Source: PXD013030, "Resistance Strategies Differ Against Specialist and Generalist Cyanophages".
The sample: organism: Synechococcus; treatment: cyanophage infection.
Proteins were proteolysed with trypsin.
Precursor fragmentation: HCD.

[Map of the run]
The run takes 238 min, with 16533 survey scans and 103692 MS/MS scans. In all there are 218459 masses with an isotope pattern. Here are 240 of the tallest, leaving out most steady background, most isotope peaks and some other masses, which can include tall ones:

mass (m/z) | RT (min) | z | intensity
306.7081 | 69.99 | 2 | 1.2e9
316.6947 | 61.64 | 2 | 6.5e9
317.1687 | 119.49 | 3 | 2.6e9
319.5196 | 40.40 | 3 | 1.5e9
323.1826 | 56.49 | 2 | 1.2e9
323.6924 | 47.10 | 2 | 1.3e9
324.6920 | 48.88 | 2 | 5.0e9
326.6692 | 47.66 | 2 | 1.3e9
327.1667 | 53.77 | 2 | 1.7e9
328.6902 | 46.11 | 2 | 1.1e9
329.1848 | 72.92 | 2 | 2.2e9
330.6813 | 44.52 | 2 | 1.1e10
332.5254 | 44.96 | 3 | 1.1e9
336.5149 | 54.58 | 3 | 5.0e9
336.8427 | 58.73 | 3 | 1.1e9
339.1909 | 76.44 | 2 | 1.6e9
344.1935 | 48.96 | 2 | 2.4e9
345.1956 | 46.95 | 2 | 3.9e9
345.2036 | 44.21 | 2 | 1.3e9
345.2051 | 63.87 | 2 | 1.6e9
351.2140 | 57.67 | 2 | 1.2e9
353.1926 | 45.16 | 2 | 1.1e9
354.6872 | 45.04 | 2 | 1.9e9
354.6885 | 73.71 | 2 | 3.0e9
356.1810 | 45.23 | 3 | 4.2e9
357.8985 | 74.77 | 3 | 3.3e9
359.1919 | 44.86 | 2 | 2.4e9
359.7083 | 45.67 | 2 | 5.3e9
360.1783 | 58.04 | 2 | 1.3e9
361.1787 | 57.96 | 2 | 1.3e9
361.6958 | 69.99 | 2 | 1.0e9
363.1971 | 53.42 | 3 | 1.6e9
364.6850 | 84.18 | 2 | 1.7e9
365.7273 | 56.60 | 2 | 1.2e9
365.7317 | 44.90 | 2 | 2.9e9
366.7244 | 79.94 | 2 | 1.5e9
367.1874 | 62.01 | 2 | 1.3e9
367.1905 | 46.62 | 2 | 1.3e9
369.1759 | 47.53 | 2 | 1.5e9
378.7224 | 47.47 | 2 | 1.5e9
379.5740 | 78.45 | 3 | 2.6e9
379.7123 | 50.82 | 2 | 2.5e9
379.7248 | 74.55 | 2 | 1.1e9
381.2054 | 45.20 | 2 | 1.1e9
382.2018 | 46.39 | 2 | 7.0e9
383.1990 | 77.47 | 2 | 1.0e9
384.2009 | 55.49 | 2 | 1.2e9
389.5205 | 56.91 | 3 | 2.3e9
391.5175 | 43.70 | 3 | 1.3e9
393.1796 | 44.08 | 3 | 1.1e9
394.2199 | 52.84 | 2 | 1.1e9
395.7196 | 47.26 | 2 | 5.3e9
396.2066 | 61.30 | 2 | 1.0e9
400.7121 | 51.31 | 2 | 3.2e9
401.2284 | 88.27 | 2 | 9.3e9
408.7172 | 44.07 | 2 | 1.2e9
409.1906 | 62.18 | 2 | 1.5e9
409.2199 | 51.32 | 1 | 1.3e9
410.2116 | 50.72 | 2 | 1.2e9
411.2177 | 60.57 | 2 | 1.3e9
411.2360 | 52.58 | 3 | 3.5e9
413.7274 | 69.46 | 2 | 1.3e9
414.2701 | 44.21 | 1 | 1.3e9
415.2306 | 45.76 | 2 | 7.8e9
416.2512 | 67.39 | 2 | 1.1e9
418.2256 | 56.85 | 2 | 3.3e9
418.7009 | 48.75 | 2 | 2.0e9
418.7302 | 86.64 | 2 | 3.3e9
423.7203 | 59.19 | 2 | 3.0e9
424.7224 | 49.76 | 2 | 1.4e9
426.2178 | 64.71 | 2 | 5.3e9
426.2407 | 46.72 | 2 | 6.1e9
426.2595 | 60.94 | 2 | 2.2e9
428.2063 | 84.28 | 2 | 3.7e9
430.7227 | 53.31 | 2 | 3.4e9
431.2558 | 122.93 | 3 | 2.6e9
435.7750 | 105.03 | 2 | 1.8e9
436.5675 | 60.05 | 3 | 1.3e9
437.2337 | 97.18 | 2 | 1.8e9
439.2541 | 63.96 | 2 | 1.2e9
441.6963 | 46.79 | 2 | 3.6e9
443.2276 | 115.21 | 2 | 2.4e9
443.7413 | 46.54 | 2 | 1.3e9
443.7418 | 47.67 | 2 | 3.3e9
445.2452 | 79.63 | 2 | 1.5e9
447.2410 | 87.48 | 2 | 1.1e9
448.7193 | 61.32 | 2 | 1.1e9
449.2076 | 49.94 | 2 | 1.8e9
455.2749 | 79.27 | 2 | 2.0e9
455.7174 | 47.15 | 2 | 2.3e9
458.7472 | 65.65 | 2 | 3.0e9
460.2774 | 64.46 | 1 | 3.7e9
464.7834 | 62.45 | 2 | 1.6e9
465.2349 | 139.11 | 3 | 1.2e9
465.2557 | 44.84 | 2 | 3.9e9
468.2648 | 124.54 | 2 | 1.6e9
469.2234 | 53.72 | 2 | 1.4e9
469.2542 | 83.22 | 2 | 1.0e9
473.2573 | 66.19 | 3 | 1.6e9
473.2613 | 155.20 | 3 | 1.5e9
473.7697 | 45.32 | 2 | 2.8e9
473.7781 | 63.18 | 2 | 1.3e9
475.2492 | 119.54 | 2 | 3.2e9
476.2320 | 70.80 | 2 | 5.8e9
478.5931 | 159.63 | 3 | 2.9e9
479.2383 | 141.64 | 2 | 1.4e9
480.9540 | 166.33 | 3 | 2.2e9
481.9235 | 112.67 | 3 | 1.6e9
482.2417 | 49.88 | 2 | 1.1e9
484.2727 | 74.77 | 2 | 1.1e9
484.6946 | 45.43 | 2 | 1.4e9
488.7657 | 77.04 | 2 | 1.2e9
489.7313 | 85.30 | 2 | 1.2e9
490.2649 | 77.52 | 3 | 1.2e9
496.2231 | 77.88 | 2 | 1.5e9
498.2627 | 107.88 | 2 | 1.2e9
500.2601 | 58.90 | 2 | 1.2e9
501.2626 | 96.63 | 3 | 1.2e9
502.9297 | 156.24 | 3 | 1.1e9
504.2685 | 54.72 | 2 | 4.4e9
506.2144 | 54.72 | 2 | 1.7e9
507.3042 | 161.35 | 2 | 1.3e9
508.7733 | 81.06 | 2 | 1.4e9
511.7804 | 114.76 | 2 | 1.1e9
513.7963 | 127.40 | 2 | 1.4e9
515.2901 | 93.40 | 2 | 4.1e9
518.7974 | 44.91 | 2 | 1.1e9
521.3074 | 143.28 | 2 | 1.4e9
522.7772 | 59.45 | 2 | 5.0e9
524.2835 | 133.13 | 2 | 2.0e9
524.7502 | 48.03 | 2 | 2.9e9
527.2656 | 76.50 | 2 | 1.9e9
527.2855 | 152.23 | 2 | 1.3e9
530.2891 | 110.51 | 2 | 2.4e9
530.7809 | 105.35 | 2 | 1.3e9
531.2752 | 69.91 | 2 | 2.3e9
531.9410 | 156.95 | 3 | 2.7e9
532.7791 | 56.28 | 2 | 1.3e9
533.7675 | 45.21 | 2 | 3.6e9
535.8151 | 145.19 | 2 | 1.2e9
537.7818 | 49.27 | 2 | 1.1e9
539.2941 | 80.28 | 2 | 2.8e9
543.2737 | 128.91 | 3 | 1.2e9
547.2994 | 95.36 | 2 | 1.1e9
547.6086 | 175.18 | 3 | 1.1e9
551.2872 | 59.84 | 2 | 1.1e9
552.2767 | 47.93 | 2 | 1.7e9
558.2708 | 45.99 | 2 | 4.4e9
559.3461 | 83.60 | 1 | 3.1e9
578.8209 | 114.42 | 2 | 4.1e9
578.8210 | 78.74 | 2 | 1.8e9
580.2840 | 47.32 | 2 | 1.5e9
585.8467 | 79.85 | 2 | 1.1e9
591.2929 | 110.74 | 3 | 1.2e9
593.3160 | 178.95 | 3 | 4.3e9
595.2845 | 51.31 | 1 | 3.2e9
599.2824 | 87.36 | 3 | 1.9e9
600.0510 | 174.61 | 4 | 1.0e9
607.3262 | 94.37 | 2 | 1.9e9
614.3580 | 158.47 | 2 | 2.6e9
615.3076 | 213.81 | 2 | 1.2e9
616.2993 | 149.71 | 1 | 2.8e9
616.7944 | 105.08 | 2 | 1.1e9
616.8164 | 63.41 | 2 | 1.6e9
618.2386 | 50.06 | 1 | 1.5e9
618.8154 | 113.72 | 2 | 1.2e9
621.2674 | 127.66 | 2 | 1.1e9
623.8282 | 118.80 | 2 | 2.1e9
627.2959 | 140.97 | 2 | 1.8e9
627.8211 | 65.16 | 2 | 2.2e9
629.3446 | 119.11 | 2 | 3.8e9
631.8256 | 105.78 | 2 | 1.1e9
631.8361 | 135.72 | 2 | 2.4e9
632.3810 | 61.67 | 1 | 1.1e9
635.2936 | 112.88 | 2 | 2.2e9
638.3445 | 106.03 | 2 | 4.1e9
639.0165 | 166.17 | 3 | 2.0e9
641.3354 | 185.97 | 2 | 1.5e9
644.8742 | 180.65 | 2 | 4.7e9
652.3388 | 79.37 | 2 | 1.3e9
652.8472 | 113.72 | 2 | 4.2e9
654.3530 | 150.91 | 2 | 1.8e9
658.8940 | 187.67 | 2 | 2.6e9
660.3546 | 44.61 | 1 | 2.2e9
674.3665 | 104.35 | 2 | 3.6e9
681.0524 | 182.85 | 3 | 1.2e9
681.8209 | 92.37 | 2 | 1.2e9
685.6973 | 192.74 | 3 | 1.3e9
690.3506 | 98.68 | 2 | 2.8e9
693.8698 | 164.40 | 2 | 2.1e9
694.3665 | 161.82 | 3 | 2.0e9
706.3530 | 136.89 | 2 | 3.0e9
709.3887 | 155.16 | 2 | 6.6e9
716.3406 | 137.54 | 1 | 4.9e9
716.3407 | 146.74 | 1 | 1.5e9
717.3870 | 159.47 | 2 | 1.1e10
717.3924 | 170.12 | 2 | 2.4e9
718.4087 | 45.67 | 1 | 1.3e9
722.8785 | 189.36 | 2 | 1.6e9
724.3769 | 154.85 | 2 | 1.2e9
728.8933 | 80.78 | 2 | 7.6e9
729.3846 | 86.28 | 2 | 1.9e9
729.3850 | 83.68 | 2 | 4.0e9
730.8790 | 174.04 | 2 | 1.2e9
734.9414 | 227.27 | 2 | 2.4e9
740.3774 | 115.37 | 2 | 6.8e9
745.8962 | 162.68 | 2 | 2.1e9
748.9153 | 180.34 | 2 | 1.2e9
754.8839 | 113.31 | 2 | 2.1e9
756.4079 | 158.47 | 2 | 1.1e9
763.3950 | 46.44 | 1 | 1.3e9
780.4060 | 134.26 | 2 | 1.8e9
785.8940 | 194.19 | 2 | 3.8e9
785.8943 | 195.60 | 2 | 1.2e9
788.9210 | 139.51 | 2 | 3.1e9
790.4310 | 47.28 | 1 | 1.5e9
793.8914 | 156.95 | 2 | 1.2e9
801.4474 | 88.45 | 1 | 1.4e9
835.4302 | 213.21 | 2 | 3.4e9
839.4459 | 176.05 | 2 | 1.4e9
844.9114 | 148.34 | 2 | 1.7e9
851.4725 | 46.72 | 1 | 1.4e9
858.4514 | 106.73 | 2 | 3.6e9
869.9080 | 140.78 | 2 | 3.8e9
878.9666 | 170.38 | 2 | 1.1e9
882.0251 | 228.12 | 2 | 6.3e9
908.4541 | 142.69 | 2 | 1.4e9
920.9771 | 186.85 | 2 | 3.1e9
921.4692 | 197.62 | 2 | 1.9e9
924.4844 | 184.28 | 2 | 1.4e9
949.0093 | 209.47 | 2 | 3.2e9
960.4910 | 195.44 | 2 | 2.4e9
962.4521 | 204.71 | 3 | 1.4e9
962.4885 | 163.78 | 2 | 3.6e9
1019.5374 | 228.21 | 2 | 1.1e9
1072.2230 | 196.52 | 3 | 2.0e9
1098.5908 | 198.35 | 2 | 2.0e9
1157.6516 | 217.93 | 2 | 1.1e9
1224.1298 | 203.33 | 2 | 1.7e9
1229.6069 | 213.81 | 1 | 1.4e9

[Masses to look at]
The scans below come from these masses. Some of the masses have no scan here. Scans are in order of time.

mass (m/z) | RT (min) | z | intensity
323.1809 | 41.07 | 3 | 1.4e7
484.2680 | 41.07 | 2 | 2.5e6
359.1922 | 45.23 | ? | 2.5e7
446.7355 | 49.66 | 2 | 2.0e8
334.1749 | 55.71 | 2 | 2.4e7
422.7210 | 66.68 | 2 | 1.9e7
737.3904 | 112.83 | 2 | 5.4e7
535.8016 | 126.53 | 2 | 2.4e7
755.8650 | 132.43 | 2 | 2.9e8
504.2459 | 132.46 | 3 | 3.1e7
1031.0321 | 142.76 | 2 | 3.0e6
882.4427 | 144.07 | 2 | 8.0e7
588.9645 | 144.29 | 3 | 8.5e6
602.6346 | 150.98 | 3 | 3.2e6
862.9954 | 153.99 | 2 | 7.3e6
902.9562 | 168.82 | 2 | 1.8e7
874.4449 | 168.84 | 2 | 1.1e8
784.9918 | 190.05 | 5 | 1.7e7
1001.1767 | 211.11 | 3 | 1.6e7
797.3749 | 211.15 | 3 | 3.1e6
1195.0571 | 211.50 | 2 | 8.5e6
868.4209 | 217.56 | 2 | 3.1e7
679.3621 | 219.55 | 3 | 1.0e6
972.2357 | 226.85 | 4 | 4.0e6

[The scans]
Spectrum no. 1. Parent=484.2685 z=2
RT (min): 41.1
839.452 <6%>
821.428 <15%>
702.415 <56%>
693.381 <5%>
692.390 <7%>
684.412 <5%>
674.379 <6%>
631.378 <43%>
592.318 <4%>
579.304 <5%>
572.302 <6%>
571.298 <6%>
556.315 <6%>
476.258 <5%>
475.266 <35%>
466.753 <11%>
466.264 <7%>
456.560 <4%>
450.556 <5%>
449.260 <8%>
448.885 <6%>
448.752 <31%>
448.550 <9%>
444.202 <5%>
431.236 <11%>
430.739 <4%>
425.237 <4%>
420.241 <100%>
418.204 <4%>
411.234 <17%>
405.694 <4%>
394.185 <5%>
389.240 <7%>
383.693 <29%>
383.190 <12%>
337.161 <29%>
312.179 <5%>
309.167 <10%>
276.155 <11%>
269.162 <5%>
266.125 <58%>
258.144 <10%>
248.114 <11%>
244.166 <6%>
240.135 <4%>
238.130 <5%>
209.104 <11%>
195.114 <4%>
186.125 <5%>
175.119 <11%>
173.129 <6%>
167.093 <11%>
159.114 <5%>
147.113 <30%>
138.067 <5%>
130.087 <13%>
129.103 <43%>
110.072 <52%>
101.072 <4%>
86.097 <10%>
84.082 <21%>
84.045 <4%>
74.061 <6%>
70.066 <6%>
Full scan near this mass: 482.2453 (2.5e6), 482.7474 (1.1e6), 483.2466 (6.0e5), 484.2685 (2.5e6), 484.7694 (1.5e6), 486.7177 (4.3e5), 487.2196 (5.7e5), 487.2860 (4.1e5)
Fragment matches:
- 84.045: Imm-E-H2O
- 84.082: Imm-K-NH3
- 86.097: Imm-L/I
- 101.072: a2+
- 110.072: Imm-H
- 129.103: y1-H2O+
- 130.087: y1-NH3+
- 147.113: y1+
- 186.125: internal-GK
- 209.104: internal-HA
- 238.130: a3+
- 248.114: b3-H2O+
- 258.144: y2-H2O+
- 266.125: b3+
- 276.155: y2+
- 309.167: a4+
- 337.161: b4+
- 389.240: y3+
- 394.185: b5+
- 411.234: y8-H2O++
- 420.241: y8++
- 448.752: y9++
- 475.266: prec-H2O++
- 579.304: b7+
- 631.378: y6+
- 674.379: b8-H2O+
- 692.390: b8+
- 702.415: y7+
- 821.428: b9+
Candidate: AGHAGGKLEK (99%)

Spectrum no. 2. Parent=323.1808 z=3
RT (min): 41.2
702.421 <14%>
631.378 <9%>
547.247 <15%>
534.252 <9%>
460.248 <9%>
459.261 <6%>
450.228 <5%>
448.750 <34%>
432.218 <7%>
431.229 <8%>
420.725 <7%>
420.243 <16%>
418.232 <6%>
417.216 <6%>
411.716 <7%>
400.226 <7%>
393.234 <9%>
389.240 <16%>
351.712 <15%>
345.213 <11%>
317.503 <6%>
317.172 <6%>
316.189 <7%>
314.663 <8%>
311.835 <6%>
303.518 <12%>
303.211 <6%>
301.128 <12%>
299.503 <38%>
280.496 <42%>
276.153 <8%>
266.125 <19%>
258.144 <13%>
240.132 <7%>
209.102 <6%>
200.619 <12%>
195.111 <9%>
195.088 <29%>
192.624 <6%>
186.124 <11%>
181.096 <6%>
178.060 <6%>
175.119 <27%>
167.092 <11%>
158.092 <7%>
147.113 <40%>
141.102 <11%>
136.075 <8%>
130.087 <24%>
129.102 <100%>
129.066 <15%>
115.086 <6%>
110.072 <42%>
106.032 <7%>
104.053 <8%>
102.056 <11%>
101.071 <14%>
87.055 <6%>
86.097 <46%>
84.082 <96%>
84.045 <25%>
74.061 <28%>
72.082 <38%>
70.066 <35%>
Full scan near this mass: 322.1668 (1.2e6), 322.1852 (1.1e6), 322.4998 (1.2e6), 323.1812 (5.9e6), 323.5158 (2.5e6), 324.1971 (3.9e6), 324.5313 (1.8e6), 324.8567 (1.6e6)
The same neutral mass as scan 1, at another charge and at about the same time. Recurring here: that scan's b3+, y1+, y2+, y3+, y6+, y7+, y8++ and y9++.
Fragment matches:
- 74.061: y1++
- 84.045: Imm-E-H2O
- 84.082: Imm-K-NH3
- 86.097: Imm-L/I
- 101.071: a2+
- 102.056: Imm-E
- 110.072: Imm-H
- 129.066: b2+
- 129.102: y1-H2O+
- 130.087: y1-NH3+
- 147.113: y1+
- 258.144: y2-H2O+
- 266.125: b3+
- 276.153: y2+
- 280.496: y8+++
- 299.503: y9+++
- 316.189: y6++
- 317.503: prec-NH3+++
- 351.712: y7++
- 389.240: y3+
- 420.243: y8++
- 448.750: y9++
- 631.378: y6+
- 702.421: y7+
Candidate: AGHAGGKLEK (90%)

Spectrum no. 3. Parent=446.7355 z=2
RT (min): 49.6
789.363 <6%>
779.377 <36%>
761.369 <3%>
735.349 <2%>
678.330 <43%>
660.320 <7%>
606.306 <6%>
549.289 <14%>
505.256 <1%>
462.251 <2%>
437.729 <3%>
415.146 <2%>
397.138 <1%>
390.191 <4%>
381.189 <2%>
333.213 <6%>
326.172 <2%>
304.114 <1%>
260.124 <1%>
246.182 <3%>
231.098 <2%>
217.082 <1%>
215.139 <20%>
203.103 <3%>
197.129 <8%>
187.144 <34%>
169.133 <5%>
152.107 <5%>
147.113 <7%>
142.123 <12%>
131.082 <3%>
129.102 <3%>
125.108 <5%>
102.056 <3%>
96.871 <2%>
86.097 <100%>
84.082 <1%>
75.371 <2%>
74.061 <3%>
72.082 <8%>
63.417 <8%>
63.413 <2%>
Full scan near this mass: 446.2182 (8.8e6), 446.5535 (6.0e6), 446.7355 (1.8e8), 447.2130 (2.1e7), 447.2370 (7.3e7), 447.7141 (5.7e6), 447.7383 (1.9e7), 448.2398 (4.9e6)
Fragment matches:
- 72.082: Imm-V
- 74.061: Imm-T
- 84.082: Imm-K-NH3
- 86.097: Imm-L/I
- 102.056: Imm-E
- 129.102: y1-H2O+
- 147.113: y1+
- 187.144: a2+
- 197.129: b2-H2O+
- 203.103: internal-TE-CO
- 215.139: b2+
- 217.082: internal-ES
- 231.098: internal-TE
- 246.182: y2+
- 304.114: internal-SES
- 326.172: b3-H2O+
- 333.213: y3+
- 381.189: y7-H2O++
- 390.191: y7++
- 437.729: prec-H2O++
- 549.289: y5+
- 660.320: y6-H2O+
- 678.330: y6+
- 761.369: y7-H2O+
- 779.377: y7+
Candidate: LTESESVK (99%)

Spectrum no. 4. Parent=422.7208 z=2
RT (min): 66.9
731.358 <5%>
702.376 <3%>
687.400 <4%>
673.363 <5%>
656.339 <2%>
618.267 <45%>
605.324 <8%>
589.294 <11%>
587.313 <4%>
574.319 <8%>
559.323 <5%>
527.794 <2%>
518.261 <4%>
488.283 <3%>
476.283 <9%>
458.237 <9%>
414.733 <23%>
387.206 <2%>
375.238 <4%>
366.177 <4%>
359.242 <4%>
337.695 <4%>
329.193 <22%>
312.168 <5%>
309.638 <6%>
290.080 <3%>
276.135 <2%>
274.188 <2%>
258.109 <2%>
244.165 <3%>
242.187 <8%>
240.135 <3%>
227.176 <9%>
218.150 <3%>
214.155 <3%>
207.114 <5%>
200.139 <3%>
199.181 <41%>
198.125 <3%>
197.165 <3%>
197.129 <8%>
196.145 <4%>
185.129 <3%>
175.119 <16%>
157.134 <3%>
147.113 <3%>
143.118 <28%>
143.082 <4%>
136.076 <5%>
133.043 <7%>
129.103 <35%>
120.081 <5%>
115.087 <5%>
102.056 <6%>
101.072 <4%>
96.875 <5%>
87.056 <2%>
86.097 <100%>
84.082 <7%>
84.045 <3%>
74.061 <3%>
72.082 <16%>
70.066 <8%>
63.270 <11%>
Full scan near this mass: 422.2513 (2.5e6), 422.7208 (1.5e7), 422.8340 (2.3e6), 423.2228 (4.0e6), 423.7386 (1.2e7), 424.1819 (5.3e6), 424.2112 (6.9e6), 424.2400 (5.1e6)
Fragment matches:
- 70.066: Imm-P
- 84.045: Imm-E-H2O
- 86.097: Imm-L/I
- 102.056: Imm-E
- 133.043: Imm-C(cam)
- 175.119: y1+
- 199.181: a2+
- 227.176: b2+
- 290.080: internal-C[Carbamidomethyl]E
- 309.638: y5++
- 312.168: y3-NH3+
- 329.193: y3+
- 366.177: y6++
- 387.206: b3+
- 458.237: y4+
- 618.267: y5+
- 731.358: y6+
Candidate: LLC[Carbamidomethyl]EPGR (98%)

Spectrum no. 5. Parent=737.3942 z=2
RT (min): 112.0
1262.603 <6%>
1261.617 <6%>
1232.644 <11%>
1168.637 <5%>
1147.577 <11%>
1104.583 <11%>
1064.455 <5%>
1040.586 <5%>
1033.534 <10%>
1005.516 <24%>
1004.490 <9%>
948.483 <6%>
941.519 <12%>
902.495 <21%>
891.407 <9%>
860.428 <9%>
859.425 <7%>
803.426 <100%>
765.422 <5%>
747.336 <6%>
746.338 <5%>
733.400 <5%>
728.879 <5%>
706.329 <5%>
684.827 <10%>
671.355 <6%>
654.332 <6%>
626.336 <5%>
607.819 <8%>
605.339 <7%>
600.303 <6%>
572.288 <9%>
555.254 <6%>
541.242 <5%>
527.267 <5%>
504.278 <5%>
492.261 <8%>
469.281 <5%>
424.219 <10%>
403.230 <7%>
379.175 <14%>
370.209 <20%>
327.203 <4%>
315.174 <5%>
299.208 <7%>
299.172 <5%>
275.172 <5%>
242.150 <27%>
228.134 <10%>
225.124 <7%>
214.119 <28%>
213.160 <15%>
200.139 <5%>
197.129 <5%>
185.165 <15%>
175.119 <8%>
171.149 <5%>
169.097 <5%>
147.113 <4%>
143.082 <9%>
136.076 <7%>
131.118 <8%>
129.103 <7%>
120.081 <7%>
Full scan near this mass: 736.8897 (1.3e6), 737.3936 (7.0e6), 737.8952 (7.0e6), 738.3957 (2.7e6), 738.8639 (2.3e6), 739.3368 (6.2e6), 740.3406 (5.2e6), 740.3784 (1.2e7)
Fragment matches:
- 175.119: y1+
- 225.124: b2-NH3+
- 242.150: b2+
- 370.209: b3+
- 379.175: y3+
- 469.281: b4+
- 492.261: y4+
- 605.339: y5+
- 607.819: y11-H2O++
- 728.879: prec-NH3++
- 733.400: y6+
- 941.519: y9-CH4SO+
- 948.483: y8+
- 1005.516: y9+
- 1040.586: y10-CH4SO+
- 1104.583: y10+
- 1168.637: y11-CH4SO+
- 1232.644: y11+
Candidate: LQQVGSQQLLGM[Oxidation]R (99%)

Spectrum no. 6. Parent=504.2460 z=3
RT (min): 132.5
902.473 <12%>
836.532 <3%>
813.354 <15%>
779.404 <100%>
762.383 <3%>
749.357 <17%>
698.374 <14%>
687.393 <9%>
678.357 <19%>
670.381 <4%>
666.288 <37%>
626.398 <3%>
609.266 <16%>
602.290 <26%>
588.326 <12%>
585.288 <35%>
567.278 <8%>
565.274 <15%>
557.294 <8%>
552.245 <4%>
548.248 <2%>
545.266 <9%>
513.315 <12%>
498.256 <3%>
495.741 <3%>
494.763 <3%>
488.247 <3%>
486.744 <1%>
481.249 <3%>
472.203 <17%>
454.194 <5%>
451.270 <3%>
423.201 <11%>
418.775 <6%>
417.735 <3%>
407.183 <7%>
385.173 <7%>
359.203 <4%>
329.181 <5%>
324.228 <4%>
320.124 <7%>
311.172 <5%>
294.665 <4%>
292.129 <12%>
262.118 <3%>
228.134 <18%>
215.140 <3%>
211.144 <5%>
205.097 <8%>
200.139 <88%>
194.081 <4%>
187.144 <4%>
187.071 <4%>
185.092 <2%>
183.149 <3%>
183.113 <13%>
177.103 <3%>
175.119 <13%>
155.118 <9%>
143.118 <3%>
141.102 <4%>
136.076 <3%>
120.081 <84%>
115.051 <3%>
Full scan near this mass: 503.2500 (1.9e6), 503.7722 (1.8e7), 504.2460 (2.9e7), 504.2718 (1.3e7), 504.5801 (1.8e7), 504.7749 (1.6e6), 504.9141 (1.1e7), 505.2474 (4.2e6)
Fragment matches:
- 120.081: Imm-F
- 175.119: y1+
- 185.092: b2+
- 262.118: internal-FGG
- 359.203: y3-CH4SO+
- 385.173: internal-PTGE
- 407.183: y7++
- 423.201: y3+
- 454.194: b5-H2O+
- 472.203: b5+
- 488.247: y4-CH4SO+
- 498.256: internal-PTGEI
- 545.266: y5-CH4SO+
- 552.245: y4+
- 557.294: a6+
- 567.278: b6-H2O+
- 585.288: b6+
- 602.290: y6-CH4SO+
- 609.266: y5+
- 666.288: y6+
- 670.381: a7+
- 698.374: b7+
- 749.357: y7-CH4SO+
- 813.354: y7+
Candidate: SPTGEIIFGGETM[Oxidation]R (99%)
Another precursor seems to contribute: NITLNFER, charge 2, m/z 503.77; its peaks: b2+ 228.134, b3+ 329.181, y4+ 565.274, y5+ 678.357, y6+ 779.404

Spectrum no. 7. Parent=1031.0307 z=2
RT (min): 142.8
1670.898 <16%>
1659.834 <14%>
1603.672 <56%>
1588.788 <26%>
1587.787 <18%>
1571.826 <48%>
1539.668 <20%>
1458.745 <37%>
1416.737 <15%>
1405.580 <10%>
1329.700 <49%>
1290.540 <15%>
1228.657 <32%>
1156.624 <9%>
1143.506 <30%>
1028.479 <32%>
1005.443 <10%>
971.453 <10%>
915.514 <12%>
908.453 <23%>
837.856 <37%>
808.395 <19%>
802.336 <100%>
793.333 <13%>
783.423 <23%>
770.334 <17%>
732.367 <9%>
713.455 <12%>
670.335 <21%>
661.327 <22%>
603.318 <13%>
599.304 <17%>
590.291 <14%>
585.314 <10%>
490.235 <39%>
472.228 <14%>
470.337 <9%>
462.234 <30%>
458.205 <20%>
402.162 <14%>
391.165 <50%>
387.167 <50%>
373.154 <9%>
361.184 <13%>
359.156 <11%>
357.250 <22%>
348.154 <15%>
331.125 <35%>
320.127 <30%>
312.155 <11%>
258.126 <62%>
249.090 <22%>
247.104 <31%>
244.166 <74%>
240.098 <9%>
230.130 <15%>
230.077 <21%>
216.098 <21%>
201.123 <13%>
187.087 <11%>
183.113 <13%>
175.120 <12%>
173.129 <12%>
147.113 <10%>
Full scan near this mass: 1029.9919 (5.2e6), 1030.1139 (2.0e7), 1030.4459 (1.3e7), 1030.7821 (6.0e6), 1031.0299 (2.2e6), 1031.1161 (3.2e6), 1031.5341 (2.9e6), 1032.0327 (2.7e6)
Fragment matches:
- 147.113: y1+
- 244.166: y2+
- 249.090: b2+
- 320.127: b3+
- 331.125: internal-QSD
- 357.250: y3+
- 359.156: internal-DGSV
- 373.154: b4-H2O+
- 391.165: b4+
- 470.337: y4+
- 490.235: b5+
- 603.318: b6+
- 713.455: y7+
- 732.367: b7+
- 915.514: y9+
- 1228.657: y12+
- 1329.700: y13+
- 1458.745: y14+
- 1571.826: y15+
- 1670.898: y16+
Candidate: TM[Oxidation]AAVLETGQQSDGSVLLPK (99%)

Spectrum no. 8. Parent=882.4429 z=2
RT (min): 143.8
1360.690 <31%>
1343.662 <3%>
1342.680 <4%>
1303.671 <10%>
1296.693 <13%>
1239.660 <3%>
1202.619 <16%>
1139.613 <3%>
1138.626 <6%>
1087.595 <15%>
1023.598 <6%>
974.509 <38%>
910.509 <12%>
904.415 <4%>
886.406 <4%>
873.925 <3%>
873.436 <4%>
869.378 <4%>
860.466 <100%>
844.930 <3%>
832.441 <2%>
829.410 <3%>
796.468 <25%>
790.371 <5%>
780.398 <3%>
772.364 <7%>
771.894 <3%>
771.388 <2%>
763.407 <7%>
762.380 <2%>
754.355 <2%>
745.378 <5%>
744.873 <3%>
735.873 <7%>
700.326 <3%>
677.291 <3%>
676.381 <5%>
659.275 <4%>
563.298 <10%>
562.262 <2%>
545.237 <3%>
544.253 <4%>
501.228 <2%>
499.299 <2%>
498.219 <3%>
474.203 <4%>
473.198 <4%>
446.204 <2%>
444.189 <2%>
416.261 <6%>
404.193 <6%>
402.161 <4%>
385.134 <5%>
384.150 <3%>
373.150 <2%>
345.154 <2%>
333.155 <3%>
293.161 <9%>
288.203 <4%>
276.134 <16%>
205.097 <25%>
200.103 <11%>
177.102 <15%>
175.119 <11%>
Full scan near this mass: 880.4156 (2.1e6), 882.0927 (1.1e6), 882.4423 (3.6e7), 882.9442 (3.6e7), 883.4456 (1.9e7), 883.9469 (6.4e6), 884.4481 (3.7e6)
Fragment matches:
- 175.119: y1+
- 177.102: a2+
- 200.103: internal-AQ
- 205.097: b2+
- 276.134: b3+
- 288.203: y2+
- 402.161: internal-QGTD
- 404.193: b4+
- 416.261: y3+
- 444.189: b5-NH3+
- 499.299: y4-CH4SO+
- 544.253: b6-H2O+
- 545.237: b6-NH3+
- 562.262: b6+
- 563.298: y4+
- 659.275: b7-H2O+
- 676.381: y5+
- 677.291: b7+
- 735.873: y13-H2O++
- 744.873: y13++
- 745.378: y13++ isotope
- 762.380: a8+
- 763.407: y6+
- 771.388: y14-H2O++
- 771.894: y14-H2O++ isotope
- 772.364: b8-H2O+
- 780.398: y14++
- 790.371: b8+
- 796.468: y7-CH4SO+
- 844.930: y15-H2O++
- 860.466: y7+
- 873.436: prec-H2O++
- 873.925: prec-NH3++
- 886.406: b9-H2O+
- 904.415: b9+
- 910.509: y8-CH4SO+
- 974.509: y8+
- 1023.598: y9-CH4SO+
- 1087.595: y9+
- 1138.626: y10-CH4SO+
- 1202.619: y10+
- 1296.693: y12-CH4SO+
- 1303.671: y11+
- 1342.680: y12-H2O+
- 1343.662: y12-NH3+
- 1360.690: y12+
Candidate: GFAQGTDLNPSLM[Oxidation]QIR (99%)

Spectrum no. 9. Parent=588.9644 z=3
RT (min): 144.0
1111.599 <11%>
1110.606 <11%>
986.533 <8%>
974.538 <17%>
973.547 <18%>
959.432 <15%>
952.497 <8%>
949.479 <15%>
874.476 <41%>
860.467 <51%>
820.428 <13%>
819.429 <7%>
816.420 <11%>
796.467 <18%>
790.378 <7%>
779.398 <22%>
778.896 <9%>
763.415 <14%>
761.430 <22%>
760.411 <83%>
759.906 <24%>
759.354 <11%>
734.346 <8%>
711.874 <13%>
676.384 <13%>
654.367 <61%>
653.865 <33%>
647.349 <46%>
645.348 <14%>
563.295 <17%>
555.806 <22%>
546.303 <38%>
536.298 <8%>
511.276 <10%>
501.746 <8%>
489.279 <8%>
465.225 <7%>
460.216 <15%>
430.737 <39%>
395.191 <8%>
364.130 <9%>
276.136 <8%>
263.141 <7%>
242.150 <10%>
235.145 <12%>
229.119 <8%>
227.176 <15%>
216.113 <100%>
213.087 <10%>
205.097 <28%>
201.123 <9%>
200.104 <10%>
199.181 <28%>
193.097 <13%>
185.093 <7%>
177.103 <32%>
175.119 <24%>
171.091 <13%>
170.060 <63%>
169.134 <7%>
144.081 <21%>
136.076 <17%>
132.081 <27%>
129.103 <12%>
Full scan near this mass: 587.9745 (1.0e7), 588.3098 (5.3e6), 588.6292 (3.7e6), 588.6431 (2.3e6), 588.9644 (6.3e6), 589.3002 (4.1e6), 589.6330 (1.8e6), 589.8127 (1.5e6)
Fragment matches:
- 175.119: y1+
- 177.103: a2+
- 205.097: b2+
- 276.136: b3+
- 430.737: y7++
- 563.295: y4+
- 676.384: y5+
- 763.415: y6+
- 790.378: b8+
- 796.467: y7-CH4SO+
- 860.467: y7+
Candidate: GFAQGTDLNPSLM[Oxidation]QIR at M+1 (98%)

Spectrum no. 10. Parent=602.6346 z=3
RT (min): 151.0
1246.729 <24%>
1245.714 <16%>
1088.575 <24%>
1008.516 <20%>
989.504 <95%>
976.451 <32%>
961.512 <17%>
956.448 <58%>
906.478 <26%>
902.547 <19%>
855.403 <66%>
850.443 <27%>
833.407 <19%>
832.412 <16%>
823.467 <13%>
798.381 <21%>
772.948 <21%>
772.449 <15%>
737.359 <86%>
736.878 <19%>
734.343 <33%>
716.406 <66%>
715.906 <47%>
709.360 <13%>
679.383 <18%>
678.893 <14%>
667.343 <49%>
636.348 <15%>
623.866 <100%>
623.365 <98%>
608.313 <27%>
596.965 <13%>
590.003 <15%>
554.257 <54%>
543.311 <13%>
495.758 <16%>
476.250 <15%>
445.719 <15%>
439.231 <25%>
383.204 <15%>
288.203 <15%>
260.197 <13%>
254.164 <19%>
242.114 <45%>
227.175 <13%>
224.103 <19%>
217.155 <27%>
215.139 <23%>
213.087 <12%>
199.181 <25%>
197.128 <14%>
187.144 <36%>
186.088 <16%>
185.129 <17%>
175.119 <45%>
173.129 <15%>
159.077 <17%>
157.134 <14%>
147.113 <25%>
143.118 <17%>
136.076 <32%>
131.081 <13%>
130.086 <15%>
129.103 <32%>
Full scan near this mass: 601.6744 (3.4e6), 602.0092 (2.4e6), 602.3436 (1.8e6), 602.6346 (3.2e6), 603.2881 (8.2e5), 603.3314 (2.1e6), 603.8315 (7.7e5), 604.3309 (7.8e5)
Fragment matches:
- 136.076: Imm-Y
- 175.119: y1+
- 254.164: b2+
- 383.204: b3+
- 439.231: y3+
- 476.250: b8++
- 495.758: b9-H2O++
- 554.257: y4+
- 596.965: prec-NH3+++
- 608.313: b5+
- 667.343: y5+
- 709.360: a6+
- 737.359: b6+
- 798.381: y6+
- 850.443: b7+
- 855.403: y7+
- 956.448: y8+
- 1008.516: b9+
Candidate: RPEPQELTGMLDTYR (99%)

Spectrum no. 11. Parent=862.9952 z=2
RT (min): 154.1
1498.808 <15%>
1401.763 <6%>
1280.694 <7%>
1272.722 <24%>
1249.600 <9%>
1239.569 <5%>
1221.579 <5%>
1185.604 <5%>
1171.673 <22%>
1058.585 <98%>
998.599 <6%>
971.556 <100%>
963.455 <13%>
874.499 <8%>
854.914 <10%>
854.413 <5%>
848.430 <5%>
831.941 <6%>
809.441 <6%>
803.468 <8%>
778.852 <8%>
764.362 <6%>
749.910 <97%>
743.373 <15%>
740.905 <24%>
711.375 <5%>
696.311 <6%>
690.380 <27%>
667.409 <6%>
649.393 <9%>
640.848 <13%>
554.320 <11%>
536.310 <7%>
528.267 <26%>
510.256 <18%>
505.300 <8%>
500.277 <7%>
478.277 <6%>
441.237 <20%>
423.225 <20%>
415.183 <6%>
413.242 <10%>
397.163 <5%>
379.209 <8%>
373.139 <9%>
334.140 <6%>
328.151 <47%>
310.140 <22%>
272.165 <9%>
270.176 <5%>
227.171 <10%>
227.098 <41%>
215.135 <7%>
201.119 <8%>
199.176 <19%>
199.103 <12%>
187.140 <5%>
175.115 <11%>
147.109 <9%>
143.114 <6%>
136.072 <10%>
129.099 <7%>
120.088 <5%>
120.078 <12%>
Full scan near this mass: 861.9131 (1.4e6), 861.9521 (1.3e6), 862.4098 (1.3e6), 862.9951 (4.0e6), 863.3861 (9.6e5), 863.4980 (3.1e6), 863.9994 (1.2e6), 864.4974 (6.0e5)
Fragment matches:
- 310.140: internal-PET-H2O
- 328.151: internal-PET
- 441.237: internal-LPET
- 505.300: y5+
- 528.267: internal-PETIS
- 536.310: b5-H2O+
- 554.320: b5+
- 649.393: b6-H2O+
- 667.409: b6+
- 690.380: y7+
- 740.905: y15-H2O++
- 749.910: y15++
- 803.468: y8+
- 874.499: y9+
- 971.556: y10+
- 1058.585: y11+
- 1171.673: y12+
- 1272.722: y13+
- 1401.763: y14+
- 1498.808: y15+
Candidate: LLPETISPAIGQSASIK (99%)

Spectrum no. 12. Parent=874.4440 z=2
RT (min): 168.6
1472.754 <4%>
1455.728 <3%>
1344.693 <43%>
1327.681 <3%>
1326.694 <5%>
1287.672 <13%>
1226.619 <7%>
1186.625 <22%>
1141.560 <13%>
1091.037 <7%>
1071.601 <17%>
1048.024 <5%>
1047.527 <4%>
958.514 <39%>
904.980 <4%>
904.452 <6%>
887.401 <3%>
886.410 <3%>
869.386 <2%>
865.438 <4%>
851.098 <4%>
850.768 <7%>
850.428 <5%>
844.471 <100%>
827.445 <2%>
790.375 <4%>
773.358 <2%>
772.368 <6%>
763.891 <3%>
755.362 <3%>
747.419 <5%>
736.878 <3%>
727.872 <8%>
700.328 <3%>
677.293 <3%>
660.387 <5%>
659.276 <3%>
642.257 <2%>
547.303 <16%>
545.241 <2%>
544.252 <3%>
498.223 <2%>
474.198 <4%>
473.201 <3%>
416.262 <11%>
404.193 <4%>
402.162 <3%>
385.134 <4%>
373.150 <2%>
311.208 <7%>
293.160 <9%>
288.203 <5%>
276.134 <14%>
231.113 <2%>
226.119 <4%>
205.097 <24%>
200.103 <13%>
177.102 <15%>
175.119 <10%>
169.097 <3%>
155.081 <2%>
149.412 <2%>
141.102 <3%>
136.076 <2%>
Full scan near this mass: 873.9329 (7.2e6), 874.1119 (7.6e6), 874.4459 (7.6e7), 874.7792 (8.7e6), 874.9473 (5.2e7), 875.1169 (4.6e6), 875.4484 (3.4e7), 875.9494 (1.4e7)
Against scan 8, this peptide measures about 16.00 Da lighter. Recurring here: that scan's b2+, b3+, b4+, b7+, b8+, y1+, y2+ and y3+. Shifted by that mass: that scan's y4+ to 547.303, y5+ to 660.387, y6+ to 747.419, y7+ to 844.471, y8+ to 958.514.
Fragment matches:
- 175.119: y1+
- 177.102: a2+
- 200.103: internal-AQ
- 205.097: b2+
- 276.134: b3+
- 288.203: y2+
- 402.162: internal-QGTD
- 404.193: b4+
- 416.262: y3+
- 544.252: b6-H2O+
- 545.241: b6-NH3+
- 547.303: y4+
- 659.276: b7-H2O+
- 660.387: y5+
- 677.293: b7+
- 727.872: y13-H2O++
- 736.878: y13++
- 747.419: y6+
- 763.891: y14-NH3++
- 772.368: b8-H2O+
- 790.375: b8+
- 827.445: y7-NH3+
- 844.471: y7+
- 865.438: prec-H2O++
- 886.410: b9-H2O+
- 958.514: y8+
- 1071.601: y9+
- 1186.625: y10+
- 1287.672: y11+
- 1326.694: y12-H2O+
- 1344.693: y12+
- 1455.728: y13-NH3+
- 1472.754: y13+
Candidate: GFAQGTDLNPSLMQIR (99%)

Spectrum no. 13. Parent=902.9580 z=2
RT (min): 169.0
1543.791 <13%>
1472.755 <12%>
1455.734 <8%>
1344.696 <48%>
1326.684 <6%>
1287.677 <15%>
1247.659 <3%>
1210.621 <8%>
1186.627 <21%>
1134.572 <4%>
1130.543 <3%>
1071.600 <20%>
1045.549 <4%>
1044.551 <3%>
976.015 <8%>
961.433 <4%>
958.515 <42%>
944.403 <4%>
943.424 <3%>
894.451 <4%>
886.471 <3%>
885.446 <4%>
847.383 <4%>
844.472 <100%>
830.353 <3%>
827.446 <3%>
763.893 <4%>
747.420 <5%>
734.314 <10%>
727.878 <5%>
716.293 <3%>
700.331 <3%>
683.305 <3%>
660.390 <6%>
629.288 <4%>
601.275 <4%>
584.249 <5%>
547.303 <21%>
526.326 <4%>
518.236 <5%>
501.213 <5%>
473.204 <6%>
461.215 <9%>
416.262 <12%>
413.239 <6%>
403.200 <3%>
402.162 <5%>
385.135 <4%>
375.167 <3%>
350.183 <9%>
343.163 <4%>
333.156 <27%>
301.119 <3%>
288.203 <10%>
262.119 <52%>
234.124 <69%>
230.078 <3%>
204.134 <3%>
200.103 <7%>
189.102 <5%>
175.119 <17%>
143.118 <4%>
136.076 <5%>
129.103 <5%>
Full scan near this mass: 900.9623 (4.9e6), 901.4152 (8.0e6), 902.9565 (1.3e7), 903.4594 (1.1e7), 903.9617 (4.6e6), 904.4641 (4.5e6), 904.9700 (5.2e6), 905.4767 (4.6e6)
Against scan 12, this peptide measures about 57.03 Da heavier. Recurring here: that scan's y6+, y7+, y8+, y9+, y10+, y11+, y12+ and y13+. Moved by the same mass: scan 12's b2+ to 262.119, b3+ to 333.156, b4+ to 461.215, b7+ to 734.314.
Fragment matches:
- 175.119: y1+
- 200.103: internal-AQ
- 234.124: a2+
- 262.119: b2+
- 288.203: y2+
- 333.156: b3+
- 343.163: internal-DLN
- 402.162: internal-QGTD
- 416.262: y3+
- 461.215: b4+
- 501.213: b5-NH3+
- 518.236: b5+
- 547.303: y4+
- 601.275: b6-H2O+
- 660.390: y5+
- 727.878: y13-H2O++
- 734.314: b7+
- 747.420: y6+
- 763.893: y14-NH3++
- 827.446: y7-NH3+
- 844.472: y7+
- 894.451: prec-NH3++
- 943.424: b9-H2O+
- 944.403: b9-NH3+
- 958.515: y8+
- 961.433: b9+
- 1071.600: y9+
- 1186.627: y10+
- 1287.677: y11+
- 1326.684: y12-H2O+
- 1344.696: y12+
- 1455.734: y13-NH3+
- 1472.755: y13+
- 1543.791: y14+
Candidate: [Carbamidomethyl]-GFAQGTDLNPSLMQIR (55%)

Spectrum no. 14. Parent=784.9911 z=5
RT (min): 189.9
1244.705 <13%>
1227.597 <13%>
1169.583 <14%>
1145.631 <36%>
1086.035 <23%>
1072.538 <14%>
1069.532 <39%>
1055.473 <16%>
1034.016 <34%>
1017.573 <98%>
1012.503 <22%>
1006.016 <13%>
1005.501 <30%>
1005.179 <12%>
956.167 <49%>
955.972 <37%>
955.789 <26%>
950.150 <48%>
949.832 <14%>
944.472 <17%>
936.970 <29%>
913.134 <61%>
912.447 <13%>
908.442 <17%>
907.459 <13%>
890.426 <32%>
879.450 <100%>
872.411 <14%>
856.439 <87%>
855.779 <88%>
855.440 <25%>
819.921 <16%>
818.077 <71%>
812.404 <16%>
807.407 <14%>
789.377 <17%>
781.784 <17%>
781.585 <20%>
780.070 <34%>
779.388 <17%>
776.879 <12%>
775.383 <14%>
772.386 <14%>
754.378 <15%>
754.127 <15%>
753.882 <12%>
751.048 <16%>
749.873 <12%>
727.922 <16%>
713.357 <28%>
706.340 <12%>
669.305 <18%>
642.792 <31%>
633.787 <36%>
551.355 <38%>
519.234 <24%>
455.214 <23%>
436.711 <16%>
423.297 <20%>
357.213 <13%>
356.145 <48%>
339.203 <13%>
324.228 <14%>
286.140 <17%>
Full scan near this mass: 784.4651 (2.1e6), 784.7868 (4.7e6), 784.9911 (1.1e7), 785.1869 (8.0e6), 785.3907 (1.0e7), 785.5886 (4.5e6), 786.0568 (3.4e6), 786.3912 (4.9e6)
Fragment matches:
- 286.140: internal-N[Deamidated]GL
- 455.214: b5-NH3+
- 706.340: b7+
- 713.357: y19+++
- 751.048: y20+++
- 780.070: y21+++
- 789.377: b8-H2O+
- 818.077: y22+++
- 819.921: y14++
- 855.440: y15++
- 855.779: y23+++
- 879.450: y24+++
- 890.426: b9-H2O+
- 908.442: b9+
- 913.134: y25+++
- 936.970: y16++
- 1005.501: y17++
- 1034.016: y18++
- 1055.473: b10+
- 1069.532: y19++
- 1169.583: y21++
Candidate: VN[Deamidated]GLSSFTTM[Oxidation]QTALNSLAGHYASYANRPLPEALHDR at M+1 (90%)

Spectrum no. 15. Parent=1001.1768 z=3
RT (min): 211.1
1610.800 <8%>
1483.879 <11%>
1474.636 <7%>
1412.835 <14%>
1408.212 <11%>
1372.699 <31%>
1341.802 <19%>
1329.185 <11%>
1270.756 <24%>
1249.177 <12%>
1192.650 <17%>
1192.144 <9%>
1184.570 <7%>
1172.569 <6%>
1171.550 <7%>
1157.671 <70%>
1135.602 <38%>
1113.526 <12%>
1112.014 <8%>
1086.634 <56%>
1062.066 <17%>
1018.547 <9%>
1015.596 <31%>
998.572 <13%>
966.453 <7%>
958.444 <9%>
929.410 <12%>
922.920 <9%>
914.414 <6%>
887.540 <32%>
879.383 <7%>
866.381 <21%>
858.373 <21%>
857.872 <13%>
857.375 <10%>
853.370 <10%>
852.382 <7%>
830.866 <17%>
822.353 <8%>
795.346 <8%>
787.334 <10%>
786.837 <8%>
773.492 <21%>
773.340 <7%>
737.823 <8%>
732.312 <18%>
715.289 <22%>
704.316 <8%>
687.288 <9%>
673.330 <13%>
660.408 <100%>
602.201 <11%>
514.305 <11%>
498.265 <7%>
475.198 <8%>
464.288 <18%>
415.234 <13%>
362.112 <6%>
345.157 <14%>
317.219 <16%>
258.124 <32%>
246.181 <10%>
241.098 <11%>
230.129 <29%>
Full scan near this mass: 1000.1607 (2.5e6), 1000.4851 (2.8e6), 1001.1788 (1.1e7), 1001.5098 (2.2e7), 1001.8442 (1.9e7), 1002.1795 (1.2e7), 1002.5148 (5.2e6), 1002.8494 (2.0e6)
Fragment matches:
- 230.129: a2+
- 246.181: y2+
- 258.124: b2+
- 317.219: y3+
- 345.157: b3+
- 362.112: internal-SC[Carbamidomethyl]N
- 415.234: internal-PVFA
- 464.288: y4+
- 475.198: internal-SC[Carbamidomethyl]NI
- 514.305: internal-PVFAV
- 602.201: b5-NH3+
- 660.408: y6+
- 704.316: a6+
- 715.289: b6-NH3+
- 732.312: b6+
- 773.492: y7+
- 786.837: b14-NH3++
- 787.334: b14-NH3++ isotope
- 795.346: b14++
- 822.353: b15-NH3++
- 830.866: b15++
- 857.375: b16-H2O++
- 857.872: b16-NH3++
- 858.373: b16-NH3++ isotope
- 866.381: b16++
- 879.383: b7+
- 887.540: y8+
- 914.414: b17-NH3++
- 922.920: b17++
- 958.444: b18++
- 998.572: y9-NH3+
- 1015.596: y9+
- 1018.547: y20++
- 1062.066: y21++
- 1086.634: y10+
- 1135.602: y22++
- 1157.671: y11+
- 1171.550: b22++
- 1192.144: y23++
- 1192.650: y23++ isotope
- 1249.177: y24++
- 1270.756: y12+
- 1329.185: y25++
- 1341.802: y13+
- 1372.699: y26++
- 1408.212: y27++
- 1412.835: y14+
- 1483.879: y15+
Candidate: WASC[Carbamidomethyl]NIFSTQDHAAAAIAAQNIPVFAVK (99%)

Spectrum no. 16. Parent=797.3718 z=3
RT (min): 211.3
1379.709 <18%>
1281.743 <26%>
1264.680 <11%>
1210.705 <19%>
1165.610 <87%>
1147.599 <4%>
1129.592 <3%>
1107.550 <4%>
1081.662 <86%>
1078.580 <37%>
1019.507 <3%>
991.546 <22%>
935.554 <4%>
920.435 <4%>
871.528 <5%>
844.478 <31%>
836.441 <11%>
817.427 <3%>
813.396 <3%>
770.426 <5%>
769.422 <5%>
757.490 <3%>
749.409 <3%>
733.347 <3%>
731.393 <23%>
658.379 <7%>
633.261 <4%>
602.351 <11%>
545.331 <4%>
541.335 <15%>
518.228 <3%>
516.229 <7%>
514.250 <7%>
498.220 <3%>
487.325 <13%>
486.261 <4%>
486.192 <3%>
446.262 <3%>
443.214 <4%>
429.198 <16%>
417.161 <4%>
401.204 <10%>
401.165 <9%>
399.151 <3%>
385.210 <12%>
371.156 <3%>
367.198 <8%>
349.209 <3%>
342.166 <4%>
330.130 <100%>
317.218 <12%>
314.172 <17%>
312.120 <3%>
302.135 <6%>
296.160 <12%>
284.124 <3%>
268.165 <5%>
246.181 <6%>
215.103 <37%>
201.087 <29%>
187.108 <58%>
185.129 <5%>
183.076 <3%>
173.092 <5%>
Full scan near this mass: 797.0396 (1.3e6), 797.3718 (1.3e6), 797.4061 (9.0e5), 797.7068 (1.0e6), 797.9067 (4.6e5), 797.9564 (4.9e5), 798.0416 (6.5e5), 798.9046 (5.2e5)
Fragment matches:
- 349.209: y3+
- 731.393: y7-H2O+
- 749.409: y7+
- 836.441: y8+
- 1107.550: y11+
Candidate: FESGTGWPSFWDGVSSEAITTK at M+1 (45%)

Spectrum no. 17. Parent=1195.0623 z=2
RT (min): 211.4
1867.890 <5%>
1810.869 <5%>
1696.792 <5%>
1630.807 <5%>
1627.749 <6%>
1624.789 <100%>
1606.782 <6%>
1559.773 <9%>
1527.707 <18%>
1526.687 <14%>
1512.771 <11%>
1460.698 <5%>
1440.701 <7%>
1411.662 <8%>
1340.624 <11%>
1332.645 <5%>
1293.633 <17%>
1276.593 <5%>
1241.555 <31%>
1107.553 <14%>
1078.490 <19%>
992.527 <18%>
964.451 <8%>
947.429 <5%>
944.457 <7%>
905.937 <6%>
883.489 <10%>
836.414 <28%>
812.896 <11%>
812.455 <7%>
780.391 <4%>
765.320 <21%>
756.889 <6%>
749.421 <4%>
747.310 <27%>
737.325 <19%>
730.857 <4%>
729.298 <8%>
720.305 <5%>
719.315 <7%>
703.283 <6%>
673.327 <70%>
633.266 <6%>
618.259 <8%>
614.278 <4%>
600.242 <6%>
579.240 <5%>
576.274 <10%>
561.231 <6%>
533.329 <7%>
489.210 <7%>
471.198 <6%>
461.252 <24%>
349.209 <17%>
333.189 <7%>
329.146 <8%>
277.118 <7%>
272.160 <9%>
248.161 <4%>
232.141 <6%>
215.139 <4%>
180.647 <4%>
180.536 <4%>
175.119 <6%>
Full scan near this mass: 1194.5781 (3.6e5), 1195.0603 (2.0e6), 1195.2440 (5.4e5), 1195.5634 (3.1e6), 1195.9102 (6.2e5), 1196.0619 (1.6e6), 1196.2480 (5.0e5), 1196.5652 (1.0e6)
Fragment matches:
- 215.139: internal-IT
- 248.161: y2+
- 277.118: b2+
- 349.209: y3+
- 533.329: y5+
- 561.231: b6-H2O+
- 579.240: b6+
- 633.266: internal-PSFWD
- 737.325: a7+
- 747.310: b7-H2O+
- 765.320: b7+
- 812.896: y15++
- 905.937: y16++
- 992.527: y10+
- 1107.553: y11+
- 1293.633: y12+
- 1440.701: y13+
- 1606.782: y15-H2O+
- 1624.789: y15+
- 1810.869: y16+
- 1867.890: y17+
Candidate: FESGTGWPSFWDGVSSEAITTK (90%)

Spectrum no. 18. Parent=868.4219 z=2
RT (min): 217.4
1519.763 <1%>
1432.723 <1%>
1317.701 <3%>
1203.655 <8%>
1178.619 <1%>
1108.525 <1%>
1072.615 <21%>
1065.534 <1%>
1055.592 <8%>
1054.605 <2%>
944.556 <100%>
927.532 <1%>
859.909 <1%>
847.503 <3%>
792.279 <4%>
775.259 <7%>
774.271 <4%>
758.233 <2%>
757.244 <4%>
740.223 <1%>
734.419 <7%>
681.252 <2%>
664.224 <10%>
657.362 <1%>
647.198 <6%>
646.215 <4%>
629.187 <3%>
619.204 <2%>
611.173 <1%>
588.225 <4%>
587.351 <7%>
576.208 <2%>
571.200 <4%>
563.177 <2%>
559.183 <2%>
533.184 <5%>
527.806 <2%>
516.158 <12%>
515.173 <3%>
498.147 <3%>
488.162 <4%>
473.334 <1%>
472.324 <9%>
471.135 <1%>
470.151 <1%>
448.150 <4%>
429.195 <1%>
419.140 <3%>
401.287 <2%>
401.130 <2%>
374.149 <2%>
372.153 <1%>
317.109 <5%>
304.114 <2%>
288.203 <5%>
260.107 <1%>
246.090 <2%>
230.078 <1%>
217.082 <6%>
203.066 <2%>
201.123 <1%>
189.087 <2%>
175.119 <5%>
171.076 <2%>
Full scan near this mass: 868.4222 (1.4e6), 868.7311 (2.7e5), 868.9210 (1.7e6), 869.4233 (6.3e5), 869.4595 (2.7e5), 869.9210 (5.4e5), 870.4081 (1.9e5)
Fragment matches:
- 175.119: y1+
- 189.087: a2+
- 203.066: internal-DS
- 217.082: b2+
- 230.078: internal-DN
- 246.090: internal-NM
- 260.107: internal-MQ
- 288.203: y2+
- 304.114: b3+
- 317.109: internal-SDN
- 374.149: internal-NMQ
- 401.130: b4-H2O+
- 401.287: y3+
- 419.140: b4+
- 448.150: internal-SDNM
- 472.324: y4+
- 515.173: b5-H2O+
- 516.158: b5-NH3+
- 527.806: y9-H2O++
- 533.184: b5+
- 587.351: y5+
- 646.215: b6-H2O+
- 647.198: b6-NH3+
- 657.362: internal-PLFDAI
- 664.224: b6+
- 734.419: y6+
- 774.271: b7-H2O+
- 775.259: b7-NH3+
- 792.279: b7+
- 847.503: y7+
- 859.909: prec-NH3++
- 927.532: y8-NH3+
- 944.556: y8+
- 1054.605: y9-H2O+
- 1055.592: y9-NH3+
- 1072.615: y9+
- 1203.655: y10+
- 1317.701: y11+
- 1432.723: y12+
- 1519.763: y13+
Candidate: TDSDNMQPLFDAILR (99%)

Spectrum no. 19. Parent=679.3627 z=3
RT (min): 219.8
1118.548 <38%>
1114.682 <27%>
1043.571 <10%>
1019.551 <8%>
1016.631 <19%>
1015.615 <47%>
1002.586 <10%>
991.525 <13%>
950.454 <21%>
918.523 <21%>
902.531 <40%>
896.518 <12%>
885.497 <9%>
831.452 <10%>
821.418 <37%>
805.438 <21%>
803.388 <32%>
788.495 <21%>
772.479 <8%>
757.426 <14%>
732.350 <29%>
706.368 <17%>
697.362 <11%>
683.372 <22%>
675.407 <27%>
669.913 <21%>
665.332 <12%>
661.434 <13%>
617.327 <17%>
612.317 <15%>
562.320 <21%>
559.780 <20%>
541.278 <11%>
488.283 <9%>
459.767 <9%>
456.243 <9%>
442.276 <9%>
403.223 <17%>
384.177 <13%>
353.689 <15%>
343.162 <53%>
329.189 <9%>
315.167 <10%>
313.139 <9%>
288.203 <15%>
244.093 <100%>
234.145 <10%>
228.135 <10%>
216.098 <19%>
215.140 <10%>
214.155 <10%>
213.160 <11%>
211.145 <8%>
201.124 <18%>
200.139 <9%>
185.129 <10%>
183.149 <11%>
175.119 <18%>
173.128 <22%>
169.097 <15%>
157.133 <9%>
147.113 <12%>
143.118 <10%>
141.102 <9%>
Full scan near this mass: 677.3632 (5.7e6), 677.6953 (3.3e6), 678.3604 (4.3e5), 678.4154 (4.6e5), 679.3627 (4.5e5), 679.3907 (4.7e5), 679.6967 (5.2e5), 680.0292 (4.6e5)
Fragment matches:
- 175.119: y1+
- 288.203: y2+
- 353.689: b6++
- 403.223: b7++
- 459.767: b8++
- 488.283: y4+
- 559.780: y10++
- 617.327: y5+
- 706.368: b6+
- 732.350: y6+
- 803.388: y7+
- 805.438: b7+
- 918.523: b8+
- 950.454: y8+
- 1118.548: y10+
Candidate: MPNLLHVLPAFADEAELR (99%)

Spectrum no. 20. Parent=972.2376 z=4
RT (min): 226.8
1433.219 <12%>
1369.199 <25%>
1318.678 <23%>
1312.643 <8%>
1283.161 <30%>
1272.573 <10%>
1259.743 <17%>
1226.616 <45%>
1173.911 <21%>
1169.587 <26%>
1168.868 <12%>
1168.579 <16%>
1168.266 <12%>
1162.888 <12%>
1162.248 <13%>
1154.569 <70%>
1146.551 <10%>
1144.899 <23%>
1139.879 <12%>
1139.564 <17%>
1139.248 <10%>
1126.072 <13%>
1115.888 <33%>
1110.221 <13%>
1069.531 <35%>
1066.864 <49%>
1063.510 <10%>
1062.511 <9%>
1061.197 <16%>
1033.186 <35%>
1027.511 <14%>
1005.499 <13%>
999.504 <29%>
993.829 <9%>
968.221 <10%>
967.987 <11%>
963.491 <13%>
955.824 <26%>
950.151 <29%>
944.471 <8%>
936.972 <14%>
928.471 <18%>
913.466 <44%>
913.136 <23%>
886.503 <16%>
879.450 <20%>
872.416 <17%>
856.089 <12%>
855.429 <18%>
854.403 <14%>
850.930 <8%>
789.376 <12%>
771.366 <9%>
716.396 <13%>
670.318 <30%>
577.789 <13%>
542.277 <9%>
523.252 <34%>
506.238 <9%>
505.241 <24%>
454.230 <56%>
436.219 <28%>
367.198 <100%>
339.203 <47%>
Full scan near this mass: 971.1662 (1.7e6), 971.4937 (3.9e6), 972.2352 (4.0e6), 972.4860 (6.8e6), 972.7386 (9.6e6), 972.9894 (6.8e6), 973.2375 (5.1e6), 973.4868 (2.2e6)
Fragment matches:
- 339.203: a4+
- 367.198: b4+
- 436.219: b5-H2O+
- 454.230: b5+
- 523.252: b6-H2O+
- 670.318: b7-H2O+
- 771.366: b8-H2O+
- 789.376: b8+
- 855.429: y15++
- 872.416: b9-H2O+
- 879.450: y24+++
- 913.136: y25+++
- 913.466: y25+++ isotope
- 928.471: y16-NH3++
- 936.972: y16++
- 955.824: y26+++
- 967.987: prec-NH3++++
- 999.504: y27+++
- 1005.499: y17++
- 1033.186: y28+++
- 1066.864: y29+++
- 1069.531: y19++
- 1115.888: y30+++
- 1126.072: y20++
- 1144.899: y31+++
- 1169.587: y21++
- 1173.911: y32+++
- 1226.616: y22++
- 1283.161: y23++
- 1318.678: y24++
- 1369.199: y25++
- 1433.219: y26++
Candidate: VN[Ammonia-loss]GLSSFTTMQTALNSLAGHYASYANRPLPEALHDR (35%)

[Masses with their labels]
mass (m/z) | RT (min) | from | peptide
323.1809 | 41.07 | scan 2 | AGHAGGKLEK
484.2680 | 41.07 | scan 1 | AGHAGGKLEK
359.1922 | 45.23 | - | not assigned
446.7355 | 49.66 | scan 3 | LTESESVK
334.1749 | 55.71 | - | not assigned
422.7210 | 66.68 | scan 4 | LLC[Carbamidomethyl]EPGR
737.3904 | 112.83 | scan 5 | LQQVGSQQLLGM[Oxidation]R
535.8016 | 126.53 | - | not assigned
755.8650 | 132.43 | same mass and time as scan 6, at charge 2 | SPTGEIIFGGETM[Oxidation]R
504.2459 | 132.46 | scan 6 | SPTGEIIFGGETM[Oxidation]R
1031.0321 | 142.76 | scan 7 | TM[Oxidation]AAVLETGQQSDGSVLLPK
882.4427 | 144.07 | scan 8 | GFAQGTDLNPSLM[Oxidation]QIR
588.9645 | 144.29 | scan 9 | GFAQGTDLNPSLM[Oxidation]QIR at M+1
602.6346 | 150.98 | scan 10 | RPEPQELTGMLDTYR
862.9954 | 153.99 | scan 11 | LLPETISPAIGQSASIK
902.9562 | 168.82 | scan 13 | [Carbamidomethyl]-GFAQGTDLNPSLMQIR (uncertain)
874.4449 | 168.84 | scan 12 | GFAQGTDLNPSLMQIR
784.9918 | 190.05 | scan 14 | VN[Deamidated]GLSSFTTM[Oxidation]QTALNSLAGHYASYANRPLPEALHDR at M+1
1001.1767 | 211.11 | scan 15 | WASC[Carbamidomethyl]NIFSTQDHAAAAIAAQNIPVFAVK
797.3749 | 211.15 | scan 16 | FESGTGWPSFWDGVSSEAITTK at M+1 (only a guess)
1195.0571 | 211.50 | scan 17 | FESGTGWPSFWDGVSSEAITTK
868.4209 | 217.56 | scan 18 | TDSDNMQPLFDAILR
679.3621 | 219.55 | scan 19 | MPNLLHVLPAFADEAELR
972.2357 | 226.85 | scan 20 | VN[Ammonia-loss]GLSSFTTMQTALNSLAGHYASYANRPLPEALHDR (only a guess)